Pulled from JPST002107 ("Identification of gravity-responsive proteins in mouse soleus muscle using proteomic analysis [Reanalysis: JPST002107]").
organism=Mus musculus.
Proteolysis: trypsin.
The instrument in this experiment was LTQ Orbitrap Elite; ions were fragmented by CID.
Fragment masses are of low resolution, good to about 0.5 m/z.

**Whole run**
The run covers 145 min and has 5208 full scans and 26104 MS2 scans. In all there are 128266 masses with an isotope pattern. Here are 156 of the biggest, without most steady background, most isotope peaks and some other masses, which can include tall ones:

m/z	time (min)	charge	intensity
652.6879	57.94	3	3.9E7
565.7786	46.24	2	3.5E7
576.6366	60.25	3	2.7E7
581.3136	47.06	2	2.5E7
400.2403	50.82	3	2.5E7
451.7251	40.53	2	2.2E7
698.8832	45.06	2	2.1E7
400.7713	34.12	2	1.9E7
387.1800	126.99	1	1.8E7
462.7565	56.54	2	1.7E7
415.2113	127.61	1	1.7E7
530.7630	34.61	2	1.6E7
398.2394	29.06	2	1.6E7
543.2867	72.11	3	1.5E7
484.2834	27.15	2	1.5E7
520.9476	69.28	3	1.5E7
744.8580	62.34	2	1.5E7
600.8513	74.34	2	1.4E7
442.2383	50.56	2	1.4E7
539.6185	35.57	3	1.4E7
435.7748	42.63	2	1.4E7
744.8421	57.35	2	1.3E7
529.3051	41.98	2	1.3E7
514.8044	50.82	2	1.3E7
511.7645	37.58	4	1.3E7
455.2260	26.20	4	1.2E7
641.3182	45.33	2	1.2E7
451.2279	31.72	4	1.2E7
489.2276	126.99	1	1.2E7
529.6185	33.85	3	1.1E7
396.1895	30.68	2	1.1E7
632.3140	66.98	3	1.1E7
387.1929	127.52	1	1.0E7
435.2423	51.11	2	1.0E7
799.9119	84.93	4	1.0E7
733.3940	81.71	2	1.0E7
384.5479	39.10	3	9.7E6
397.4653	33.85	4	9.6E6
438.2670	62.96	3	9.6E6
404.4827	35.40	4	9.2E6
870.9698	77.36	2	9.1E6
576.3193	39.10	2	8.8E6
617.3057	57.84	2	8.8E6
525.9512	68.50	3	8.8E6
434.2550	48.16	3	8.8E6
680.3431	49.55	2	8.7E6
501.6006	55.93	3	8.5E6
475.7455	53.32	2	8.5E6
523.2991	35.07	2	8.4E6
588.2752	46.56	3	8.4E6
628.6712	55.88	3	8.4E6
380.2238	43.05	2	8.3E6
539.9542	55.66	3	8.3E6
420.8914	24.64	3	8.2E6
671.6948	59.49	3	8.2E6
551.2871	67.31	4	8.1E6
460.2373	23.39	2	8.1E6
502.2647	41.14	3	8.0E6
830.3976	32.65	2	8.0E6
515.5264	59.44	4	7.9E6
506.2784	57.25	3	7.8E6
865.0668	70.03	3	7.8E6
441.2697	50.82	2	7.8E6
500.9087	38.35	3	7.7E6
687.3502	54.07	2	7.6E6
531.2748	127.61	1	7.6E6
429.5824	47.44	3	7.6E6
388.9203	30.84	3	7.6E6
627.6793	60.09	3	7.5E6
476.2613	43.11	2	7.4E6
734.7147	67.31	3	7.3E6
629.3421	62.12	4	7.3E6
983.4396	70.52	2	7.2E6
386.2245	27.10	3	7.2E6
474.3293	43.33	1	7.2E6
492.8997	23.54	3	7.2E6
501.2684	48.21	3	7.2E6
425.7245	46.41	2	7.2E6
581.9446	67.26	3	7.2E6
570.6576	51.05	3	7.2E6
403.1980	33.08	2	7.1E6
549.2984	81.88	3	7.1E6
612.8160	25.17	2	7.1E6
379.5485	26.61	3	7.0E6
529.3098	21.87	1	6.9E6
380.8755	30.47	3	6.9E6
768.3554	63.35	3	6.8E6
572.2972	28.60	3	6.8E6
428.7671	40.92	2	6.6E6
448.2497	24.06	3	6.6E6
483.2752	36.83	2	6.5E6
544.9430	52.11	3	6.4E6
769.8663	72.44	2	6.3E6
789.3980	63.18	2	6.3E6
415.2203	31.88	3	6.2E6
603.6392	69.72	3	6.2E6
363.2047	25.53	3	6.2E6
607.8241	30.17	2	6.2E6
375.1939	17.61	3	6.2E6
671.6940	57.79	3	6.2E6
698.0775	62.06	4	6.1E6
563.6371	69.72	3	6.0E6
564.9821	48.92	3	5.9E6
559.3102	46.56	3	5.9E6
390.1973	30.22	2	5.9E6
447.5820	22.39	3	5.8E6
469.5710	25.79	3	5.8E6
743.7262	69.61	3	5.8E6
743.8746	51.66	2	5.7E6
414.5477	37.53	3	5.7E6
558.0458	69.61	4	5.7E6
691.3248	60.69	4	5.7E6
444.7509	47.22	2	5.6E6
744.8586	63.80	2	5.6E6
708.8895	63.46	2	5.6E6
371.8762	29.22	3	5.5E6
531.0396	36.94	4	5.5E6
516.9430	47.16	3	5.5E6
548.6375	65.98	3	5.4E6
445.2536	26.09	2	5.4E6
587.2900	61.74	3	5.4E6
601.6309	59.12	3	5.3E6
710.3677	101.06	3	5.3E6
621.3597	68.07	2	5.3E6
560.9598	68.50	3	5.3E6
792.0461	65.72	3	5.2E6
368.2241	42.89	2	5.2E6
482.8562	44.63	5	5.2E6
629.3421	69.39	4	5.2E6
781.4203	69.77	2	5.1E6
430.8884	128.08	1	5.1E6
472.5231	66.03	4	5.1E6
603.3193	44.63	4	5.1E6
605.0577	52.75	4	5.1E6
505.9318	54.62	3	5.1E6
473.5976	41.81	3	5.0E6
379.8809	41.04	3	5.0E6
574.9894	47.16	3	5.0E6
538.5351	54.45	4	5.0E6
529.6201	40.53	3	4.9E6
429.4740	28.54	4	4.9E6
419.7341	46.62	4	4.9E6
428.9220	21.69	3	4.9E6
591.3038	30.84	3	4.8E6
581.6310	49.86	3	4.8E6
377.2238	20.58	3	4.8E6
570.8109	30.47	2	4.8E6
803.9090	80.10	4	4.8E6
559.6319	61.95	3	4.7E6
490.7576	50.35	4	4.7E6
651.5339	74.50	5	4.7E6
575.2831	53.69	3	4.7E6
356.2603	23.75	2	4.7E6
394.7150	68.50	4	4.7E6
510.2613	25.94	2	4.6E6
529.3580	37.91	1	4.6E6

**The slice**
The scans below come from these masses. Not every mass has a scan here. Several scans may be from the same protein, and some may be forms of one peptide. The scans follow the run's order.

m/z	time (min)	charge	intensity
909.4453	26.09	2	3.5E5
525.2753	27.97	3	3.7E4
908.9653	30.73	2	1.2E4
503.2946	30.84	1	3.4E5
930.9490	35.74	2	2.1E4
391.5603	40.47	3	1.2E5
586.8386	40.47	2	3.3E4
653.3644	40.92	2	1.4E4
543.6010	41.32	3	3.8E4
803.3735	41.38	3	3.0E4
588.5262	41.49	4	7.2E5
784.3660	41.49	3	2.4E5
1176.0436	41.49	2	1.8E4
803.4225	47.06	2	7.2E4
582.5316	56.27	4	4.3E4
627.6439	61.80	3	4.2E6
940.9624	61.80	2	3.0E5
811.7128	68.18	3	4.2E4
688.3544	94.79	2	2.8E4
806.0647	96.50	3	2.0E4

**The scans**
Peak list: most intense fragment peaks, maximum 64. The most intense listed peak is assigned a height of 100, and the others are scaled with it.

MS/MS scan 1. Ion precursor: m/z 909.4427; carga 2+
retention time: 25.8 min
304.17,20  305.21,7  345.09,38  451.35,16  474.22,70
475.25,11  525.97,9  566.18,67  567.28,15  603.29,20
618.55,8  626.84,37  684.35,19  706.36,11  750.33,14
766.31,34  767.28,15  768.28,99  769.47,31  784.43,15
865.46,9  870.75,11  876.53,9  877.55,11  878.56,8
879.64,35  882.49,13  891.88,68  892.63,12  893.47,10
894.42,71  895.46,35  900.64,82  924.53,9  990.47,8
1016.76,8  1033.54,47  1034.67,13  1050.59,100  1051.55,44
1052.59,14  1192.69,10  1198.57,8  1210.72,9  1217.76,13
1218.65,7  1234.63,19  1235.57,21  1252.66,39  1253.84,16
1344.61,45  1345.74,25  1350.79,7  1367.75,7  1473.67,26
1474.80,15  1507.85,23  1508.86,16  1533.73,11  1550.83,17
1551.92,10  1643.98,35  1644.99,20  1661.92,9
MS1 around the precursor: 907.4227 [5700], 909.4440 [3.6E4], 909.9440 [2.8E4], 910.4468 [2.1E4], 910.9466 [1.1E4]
Best candidate: HIAEDSDRKYEEVAR
P(correct): 0.99
Interpreted peaks: 1050.59 -> y8 | 768.28 -> b7 | 900.64 -> parent-H2O 2+ | 894.42 -> y7 | 474.22 -> y4 | 566.18 -> b5 | 1033.54 -> y8-NH3 | 1344.61 -> b11 | 1051.55 -> y8 isotope | 1252.66 -> y10 | 345.09 -> y3 | 626.84 -> y10 2+ | 895.46 -> y7 isotope | 766.31 -> y6 | 769.47 -> b7 isotope | 1473.67 -> b12 | 1345.74 -> b11 isotope | 1235.57 -> y10-NH3 | 603.29 -> y5 | 304.17 -> b3-H2O | 1234.63 -> y10-H2O | 684.35 -> y11 2+ | 1253.84 -> y10 isotope | 451.35 -> b4 | 1474.80 -> b12 isotope | 767.28 -> y6 isotope | 784.43 -> y13 2+ | 567.28 -> b5 isotope | 750.33 -> b7-H2O | 1034.67 -> y8-NH3 isotope | 475.25 -> y4 isotope | 525.97 -> y8 2+ | 924.53 -> b8 | 1198.57 -> b10-NH3 | 1367.75 -> y11 | 1350.79 -> y11-NH3

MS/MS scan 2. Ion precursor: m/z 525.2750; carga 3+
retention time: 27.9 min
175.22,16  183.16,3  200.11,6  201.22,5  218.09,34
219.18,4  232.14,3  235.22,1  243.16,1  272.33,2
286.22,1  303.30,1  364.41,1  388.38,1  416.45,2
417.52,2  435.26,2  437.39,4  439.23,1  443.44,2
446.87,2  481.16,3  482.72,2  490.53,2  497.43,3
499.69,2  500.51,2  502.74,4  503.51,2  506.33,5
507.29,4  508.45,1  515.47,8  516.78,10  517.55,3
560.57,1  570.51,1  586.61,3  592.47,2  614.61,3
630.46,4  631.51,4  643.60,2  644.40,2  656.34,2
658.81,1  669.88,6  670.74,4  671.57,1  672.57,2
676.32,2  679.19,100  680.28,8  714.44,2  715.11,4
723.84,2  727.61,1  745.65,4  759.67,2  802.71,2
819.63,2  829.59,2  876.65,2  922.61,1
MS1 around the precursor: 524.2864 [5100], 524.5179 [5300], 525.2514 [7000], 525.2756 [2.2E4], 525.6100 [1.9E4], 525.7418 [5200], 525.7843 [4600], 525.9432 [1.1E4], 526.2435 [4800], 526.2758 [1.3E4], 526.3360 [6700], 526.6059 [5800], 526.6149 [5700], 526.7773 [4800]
Best candidate: none found

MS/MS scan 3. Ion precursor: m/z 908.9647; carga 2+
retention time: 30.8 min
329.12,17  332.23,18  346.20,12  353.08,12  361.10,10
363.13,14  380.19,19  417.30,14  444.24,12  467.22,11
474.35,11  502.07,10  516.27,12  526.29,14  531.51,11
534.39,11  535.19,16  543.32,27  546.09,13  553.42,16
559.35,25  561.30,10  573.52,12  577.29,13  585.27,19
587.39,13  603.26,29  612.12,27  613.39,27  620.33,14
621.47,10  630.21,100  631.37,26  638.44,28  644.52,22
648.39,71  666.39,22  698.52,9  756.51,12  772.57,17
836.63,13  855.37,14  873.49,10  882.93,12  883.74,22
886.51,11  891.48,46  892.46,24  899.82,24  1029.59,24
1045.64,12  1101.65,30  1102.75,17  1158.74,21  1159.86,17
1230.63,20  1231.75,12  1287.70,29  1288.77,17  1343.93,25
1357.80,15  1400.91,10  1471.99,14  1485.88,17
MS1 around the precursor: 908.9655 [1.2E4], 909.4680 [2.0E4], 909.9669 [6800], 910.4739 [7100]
Best candidate: none found

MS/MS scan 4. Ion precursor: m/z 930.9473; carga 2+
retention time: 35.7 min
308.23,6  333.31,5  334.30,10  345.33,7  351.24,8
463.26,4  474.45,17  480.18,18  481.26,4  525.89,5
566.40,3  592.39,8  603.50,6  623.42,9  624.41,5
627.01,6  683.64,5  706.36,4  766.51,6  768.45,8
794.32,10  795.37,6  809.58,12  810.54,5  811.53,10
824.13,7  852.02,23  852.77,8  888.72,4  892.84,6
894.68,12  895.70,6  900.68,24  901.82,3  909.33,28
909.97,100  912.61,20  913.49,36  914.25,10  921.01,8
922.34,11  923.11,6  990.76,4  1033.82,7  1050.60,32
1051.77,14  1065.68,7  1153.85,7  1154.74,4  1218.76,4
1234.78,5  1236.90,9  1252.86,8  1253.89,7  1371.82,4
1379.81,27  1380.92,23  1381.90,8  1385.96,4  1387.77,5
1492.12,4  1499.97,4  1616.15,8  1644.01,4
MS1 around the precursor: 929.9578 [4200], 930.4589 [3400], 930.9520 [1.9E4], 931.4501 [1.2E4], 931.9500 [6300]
Compared with scan 1, the neutral mass is about 43.01 Da heavier. Shared peaks include scan 1's y4, y5, y6, y7, y8, y8 2+, y10 and y10 2+. Shifted by that mass: scan 1's b7 to 811.53, b11 to 1387.77.
Best candidate: [+43.0058]-HIAEDSDRKYEEVAR
P(correct): 0.80
Interpreted peaks: 1050.60 -> y8 | 474.45 -> y4 | 1051.77 -> y8 isotope | 894.68 -> y7 | 922.34 -> parent-H2O 2+ | 811.53 -> b7 | 592.39 -> b5-NH3 | 1252.86 -> y10 | 345.33 -> y3 | 1253.89 -> y10 isotope | 766.51 -> y6 | 895.70 -> y7 isotope | 627.01 -> y10 2+ | 603.50 -> y5 | 1387.77 -> b11 | 1234.78 -> y10-H2O | 525.89 -> y8 2+

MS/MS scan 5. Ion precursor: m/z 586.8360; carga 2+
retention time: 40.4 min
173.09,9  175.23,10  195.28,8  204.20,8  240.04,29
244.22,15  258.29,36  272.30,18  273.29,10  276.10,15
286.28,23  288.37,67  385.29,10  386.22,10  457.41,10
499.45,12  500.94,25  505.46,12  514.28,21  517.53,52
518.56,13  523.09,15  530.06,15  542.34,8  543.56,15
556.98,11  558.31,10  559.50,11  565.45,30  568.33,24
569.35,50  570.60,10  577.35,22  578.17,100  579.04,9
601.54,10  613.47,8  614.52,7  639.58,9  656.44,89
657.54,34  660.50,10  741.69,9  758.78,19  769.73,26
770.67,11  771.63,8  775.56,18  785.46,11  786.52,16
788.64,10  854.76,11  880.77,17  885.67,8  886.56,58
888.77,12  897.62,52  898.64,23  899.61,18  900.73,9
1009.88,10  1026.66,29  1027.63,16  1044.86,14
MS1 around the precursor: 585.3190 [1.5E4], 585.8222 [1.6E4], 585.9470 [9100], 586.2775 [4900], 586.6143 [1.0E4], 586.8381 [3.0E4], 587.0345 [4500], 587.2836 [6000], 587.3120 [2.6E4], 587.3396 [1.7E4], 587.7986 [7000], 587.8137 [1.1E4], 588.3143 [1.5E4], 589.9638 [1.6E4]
Best candidate: [+43.0058]-EIVRDIKEK
P(correct): 0.90
Interpreted peaks: 578.17 -> parent-H2O 2+ | 656.44 -> b5 | 517.53 -> y4 | 897.62 -> b7 | 258.29 -> a2 | 657.54 -> b5 isotope | 1026.66 -> b8 | 500.94 -> y8 2+ | 286.28 -> b2 | 898.64 -> b7 isotope | 1027.63 -> b8 isotope | 518.56 -> y4 isotope | 499.45 -> y4-H2O | 788.64 -> y6 | 385.29 -> b3 | 173.09 -> b1

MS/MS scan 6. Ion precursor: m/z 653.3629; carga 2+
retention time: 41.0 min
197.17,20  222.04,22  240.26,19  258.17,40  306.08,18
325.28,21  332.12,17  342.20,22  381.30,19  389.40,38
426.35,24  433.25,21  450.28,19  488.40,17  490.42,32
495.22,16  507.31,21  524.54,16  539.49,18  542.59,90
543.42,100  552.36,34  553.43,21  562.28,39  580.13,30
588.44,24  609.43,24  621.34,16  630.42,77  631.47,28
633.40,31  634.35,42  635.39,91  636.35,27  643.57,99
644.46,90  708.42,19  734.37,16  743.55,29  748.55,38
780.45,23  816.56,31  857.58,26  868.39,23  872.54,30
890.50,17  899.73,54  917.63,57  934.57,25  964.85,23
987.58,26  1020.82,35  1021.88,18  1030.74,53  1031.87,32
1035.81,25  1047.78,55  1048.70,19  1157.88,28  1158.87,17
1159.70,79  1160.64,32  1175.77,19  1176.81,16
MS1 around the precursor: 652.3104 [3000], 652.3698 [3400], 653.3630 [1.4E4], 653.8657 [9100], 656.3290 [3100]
Best candidate: [+57.0215]-GRAPLTYTLEK
P(correct): 0.30
Interpreted peaks: 1159.70 -> b10 | 917.63 -> b8 | 1030.74 -> b9 | 389.40 -> y3 | 552.36 -> b5 | 1160.64 -> b10 isotope | 490.42 -> y4 | 1031.87 -> b9 isotope | 816.56 -> b7 | 1035.81 -> y9 | 342.20 -> b3 | 325.28 -> b3-NH3

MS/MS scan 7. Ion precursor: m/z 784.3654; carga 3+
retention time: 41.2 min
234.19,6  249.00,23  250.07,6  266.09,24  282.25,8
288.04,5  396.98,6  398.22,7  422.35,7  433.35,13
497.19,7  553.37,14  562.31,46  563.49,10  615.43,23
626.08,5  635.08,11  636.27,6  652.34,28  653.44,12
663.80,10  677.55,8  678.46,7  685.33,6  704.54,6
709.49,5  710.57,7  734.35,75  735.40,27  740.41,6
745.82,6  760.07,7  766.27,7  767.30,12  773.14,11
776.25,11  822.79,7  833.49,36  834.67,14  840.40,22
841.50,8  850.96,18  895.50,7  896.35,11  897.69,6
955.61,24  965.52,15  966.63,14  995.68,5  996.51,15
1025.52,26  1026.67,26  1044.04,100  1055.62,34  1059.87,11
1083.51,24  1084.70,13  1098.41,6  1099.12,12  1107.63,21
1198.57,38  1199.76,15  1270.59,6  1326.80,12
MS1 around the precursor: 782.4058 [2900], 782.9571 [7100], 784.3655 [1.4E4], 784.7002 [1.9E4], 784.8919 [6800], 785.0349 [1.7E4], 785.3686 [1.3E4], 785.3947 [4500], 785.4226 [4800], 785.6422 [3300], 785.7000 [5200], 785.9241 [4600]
Best candidate: HQGVMVGMGQKDSYVGDEAQSK
P(correct): 0.99
Interpreted peaks: 734.35 -> y7 | 562.31 -> y5 | 1198.57 -> y11 | 833.49 -> y8 | 652.34 -> b6 | 735.40 -> y7 isotope | 1025.52 -> b10 | 1083.51 -> y10 | 266.09 -> b2 | 840.40 -> b8 | 1107.63 -> y21 2+ | 996.51 -> y9 | 965.52 -> y18 2+ | 1199.76 -> y11 isotope | 553.37 -> b5 | 834.67 -> y8 isotope | 433.35 -> y4 | 1084.70 -> y10 isotope | 653.44 -> b6 isotope | 1326.80 -> y12 | 1059.87 -> b20 2+ | 635.08 -> b12 2+ | 663.80 -> y12 2+ | 563.49 -> y5 isotope | 760.07 -> b14 2+ | 422.35 -> b4 | 895.50 -> b17 2+ | 234.19 -> y2 | 709.49 -> b7 | 995.68 -> b19 2+

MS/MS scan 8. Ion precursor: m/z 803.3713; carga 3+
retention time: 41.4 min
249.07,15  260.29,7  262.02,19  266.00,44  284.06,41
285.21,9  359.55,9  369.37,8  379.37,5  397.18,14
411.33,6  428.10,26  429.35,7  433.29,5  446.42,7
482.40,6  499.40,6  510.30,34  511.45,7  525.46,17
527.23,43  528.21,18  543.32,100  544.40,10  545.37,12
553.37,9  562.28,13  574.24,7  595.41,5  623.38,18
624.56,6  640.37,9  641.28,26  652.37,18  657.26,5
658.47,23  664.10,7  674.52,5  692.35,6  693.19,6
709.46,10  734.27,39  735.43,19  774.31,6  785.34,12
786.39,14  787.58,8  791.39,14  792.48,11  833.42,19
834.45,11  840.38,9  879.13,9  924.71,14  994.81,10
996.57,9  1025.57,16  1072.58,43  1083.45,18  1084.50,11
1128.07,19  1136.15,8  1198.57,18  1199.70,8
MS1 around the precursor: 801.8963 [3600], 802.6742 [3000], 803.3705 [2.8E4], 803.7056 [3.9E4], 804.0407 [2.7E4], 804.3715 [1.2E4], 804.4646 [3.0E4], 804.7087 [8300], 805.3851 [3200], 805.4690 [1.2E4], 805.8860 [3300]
Best candidate: unidentified

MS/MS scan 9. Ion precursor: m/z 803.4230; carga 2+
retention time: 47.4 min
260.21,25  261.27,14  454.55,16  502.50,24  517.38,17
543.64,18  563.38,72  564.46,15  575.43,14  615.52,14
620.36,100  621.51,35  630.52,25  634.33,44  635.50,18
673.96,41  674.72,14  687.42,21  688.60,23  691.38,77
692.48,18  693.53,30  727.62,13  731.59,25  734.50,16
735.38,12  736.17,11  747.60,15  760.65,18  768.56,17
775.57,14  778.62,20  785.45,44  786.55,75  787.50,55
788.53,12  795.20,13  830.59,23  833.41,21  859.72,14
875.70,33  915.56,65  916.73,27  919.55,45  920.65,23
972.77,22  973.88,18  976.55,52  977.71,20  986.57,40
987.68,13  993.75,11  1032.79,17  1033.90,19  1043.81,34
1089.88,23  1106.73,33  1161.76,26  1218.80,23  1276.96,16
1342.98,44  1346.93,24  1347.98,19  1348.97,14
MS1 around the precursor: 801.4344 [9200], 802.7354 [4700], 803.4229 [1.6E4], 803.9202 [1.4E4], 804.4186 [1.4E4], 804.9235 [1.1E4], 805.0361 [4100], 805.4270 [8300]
Best candidate: not identified

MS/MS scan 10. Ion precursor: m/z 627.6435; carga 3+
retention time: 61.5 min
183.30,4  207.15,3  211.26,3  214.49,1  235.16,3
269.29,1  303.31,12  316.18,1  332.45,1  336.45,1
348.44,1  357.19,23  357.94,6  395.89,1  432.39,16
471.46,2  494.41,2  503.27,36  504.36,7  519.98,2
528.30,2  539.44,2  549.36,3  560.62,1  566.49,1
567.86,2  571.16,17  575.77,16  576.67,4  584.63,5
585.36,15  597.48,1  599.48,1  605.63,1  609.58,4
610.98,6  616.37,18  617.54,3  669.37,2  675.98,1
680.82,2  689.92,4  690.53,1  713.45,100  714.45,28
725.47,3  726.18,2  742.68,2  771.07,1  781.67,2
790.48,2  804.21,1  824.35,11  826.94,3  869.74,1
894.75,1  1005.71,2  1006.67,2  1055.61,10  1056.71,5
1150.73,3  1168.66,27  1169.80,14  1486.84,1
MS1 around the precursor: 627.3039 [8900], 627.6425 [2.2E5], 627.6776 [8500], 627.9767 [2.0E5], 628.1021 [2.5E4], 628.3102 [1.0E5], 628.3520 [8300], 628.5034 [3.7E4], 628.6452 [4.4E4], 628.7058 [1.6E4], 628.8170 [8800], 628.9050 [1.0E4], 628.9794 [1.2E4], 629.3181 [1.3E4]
Best candidate: AYTGREFDDLPLAEQR
P(correct): 0.99
Interpreted peaks: 713.45 -> y6 | 503.27 -> y4 | 714.45 -> y6 isotope | 1168.66 -> b10 | 357.19 -> y6 2+ | 616.37 -> y5 | 432.39 -> y3 | 575.77 -> b10-H2O 2+ | 1169.80 -> b10 isotope | 303.31 -> y2 | 824.35 -> y14 2+ | 1055.61 -> b9 | 504.36 -> y4 isotope | 689.92 -> b12 2+ | 207.15 -> a2 | 235.16 -> b2 | 1150.73 -> b10-H2O | 617.54 -> y5 isotope | 725.47 -> b13 2+ | 549.36 -> b5 | 528.30 -> b9 2+

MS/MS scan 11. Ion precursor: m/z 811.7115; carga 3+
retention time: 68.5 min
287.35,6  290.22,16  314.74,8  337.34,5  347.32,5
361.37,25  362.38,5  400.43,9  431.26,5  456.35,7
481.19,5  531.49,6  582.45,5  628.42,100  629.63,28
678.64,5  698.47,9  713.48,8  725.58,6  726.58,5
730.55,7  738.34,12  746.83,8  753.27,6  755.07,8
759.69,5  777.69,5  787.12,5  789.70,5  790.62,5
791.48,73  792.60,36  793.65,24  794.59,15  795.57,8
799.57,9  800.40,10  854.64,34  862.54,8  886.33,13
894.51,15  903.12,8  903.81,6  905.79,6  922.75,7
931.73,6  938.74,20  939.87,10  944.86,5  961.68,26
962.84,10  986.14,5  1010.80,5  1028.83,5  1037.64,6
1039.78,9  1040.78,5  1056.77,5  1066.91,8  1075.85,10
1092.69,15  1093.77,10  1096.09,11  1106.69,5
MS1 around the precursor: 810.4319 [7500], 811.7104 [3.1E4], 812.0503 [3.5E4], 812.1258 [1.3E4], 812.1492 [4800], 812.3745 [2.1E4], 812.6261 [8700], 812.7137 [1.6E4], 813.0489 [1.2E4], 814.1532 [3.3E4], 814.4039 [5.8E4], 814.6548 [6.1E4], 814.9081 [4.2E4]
Best candidate: [+43.0058]-KDLYANNVMSGGTTM[+15.9949]YPGIADR
P(correct): 0.35
Not ruled out: K[+43.0058]DLYANNVMSGGTTM[+15.9949]YPGIADR [0.35]
The fragments leave the site open.
Interpreted peaks for the leading candidate: 628.42 -> y6 | 791.48 -> y7 | 792.60 -> y7 isotope | 961.68 -> b8 | 361.37 -> y3 | 938.74 -> y8 | 290.22 -> y2 | 1092.69 -> b9 | 894.51 -> b16-H2O 2+ | 962.84 -> b8 isotope | 939.87 -> y8 isotope | 1093.77 -> b9 isotope | 400.43 -> b3 | 1039.78 -> y9 | 862.54 -> b7 | 730.55 -> b6-H2O | 456.35 -> y4-H2O | 903.81 -> b16 2+ | 287.35 -> b2 | 531.49 -> y5 | 1040.78 -> y9 isotope | 362.38 -> y3 isotope

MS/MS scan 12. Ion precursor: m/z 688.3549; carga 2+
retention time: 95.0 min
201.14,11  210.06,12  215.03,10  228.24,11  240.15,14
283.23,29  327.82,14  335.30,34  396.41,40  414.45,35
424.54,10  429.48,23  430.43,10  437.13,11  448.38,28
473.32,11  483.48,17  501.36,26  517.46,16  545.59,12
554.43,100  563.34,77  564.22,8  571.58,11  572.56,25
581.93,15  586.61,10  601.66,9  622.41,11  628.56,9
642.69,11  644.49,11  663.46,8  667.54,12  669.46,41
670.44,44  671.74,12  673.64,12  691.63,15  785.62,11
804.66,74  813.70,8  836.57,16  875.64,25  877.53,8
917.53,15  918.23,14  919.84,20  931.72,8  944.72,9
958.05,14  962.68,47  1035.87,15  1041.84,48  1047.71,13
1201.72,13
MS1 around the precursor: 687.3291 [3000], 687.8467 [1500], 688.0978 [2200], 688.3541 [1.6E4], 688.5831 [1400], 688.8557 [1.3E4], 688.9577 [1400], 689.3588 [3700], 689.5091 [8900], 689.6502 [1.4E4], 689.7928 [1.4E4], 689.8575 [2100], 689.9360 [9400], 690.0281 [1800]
Best candidate: [+43.0058]-GLSLSALQDLC[+57.0215]R
P(correct): 0.90
Interpreted peaks: 554.43 -> b6-H2O | 563.34 -> y4 | 804.66 -> y6 | 1041.84 -> b10 | 962.68 -> y8 | 396.41 -> b4-H2O | 414.45 -> b4 | 335.30 -> y2 | 283.23 -> b3-H2O | 448.38 -> y3 | 501.36 -> b5 | 875.64 -> y7 | 572.56 -> b6 | 483.48 -> b5-H2O | 581.93 -> y10 2+ | 691.63 -> y5 | 1201.72 -> b11 | 667.54 -> b7-H2O | 944.72 -> y8-H2O | 813.70 -> b8 | 564.22 -> y4 isotope

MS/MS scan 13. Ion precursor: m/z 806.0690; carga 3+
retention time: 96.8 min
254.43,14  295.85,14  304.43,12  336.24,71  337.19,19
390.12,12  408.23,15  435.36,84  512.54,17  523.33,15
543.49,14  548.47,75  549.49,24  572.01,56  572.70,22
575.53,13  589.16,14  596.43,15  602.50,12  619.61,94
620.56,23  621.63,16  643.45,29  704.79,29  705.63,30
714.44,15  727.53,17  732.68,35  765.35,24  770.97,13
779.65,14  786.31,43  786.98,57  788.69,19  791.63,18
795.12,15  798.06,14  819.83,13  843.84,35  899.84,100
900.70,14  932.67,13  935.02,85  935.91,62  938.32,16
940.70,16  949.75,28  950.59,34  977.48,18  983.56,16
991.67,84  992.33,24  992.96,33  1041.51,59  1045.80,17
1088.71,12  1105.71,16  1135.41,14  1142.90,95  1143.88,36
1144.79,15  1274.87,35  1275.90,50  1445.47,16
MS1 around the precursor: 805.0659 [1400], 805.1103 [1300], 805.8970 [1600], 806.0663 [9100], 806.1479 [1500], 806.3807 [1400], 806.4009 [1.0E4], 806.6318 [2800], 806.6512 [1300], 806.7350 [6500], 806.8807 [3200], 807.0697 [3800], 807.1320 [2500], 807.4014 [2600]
Best candidate: [+43.0058]-YEVLALLYHEPPEDDKASQR
P(correct): 0.90
Interpreted peaks: 899.84 -> y15 2+ | 1142.90 -> y10 | 619.61 -> b5 | 935.02 -> y16 2+ | 435.36 -> b3 | 991.67 -> y17 2+ | 548.47 -> b4 | 336.24 -> b2 | 1041.51 -> y18 2+ | 572.01 -> y10 2+ | 786.31 -> y13 2+ | 1143.88 -> y10 isotope | 1274.87 -> b10 | 732.68 -> b6 | 549.49 -> b4 isotope | 620.56 -> b5 isotope | 1045.80 -> y9 | 1105.71 -> y19 2+ | 819.83 -> y7

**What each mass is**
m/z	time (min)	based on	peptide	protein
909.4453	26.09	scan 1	HIAEDSDRKYEEVAR	Tpm2
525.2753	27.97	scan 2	unknown	-
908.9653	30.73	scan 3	unknown	-
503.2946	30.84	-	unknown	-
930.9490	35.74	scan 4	[+43.0058]-HIAEDSDRKYEEVAR (uncertain)	Tpm2, if the peptide is right
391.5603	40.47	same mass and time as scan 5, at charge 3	[+43.0058]-EIVRDIKEK	Acta1 (or a close relative)
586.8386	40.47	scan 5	[+43.0058]-EIVRDIKEK	Acta1 (or a close relative)
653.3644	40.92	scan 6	[+57.0215]-GRAPLTYTLEK (only a guess)	Myom3, if the peptide is right
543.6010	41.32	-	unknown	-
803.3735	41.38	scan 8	unknown	-
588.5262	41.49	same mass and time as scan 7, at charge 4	HQGVMVGMGQKDSYVGDEAQSK	Acta1 (or a close relative)
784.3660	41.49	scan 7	HQGVMVGMGQKDSYVGDEAQSK	Acta1 (or a close relative)
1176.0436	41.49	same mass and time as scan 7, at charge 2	HQGVMVGMGQKDSYVGDEAQSK	Acta1 (or a close relative)
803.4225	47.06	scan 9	unknown	-
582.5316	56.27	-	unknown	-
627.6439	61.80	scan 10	AYTGREFDDLPLAEQR	Atp2a1
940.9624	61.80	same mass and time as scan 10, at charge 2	AYTGREFDDLPLAEQR	Atp2a1
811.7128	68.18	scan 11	[+43.0058]-KDLYANNVMSGGTTM[+15.9949]YPGIADR (only a guess)	Acta1, if the peptide is right
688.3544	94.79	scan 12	[+43.0058]-GLSLSALQDLC[+57.0215]R	Tnni1
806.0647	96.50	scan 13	[+43.0058]-YEVLALLYHEPPEDDKASQR	Casq1

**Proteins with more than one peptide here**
- Scans 5 and 7: 2 peptides of Actin, alpha skeletal muscle (Acta1, P68134). These scans cover residues 42-63 and 209-217 of its 377 residues. Each could also come from a close relative. Scan 11 may belong here too.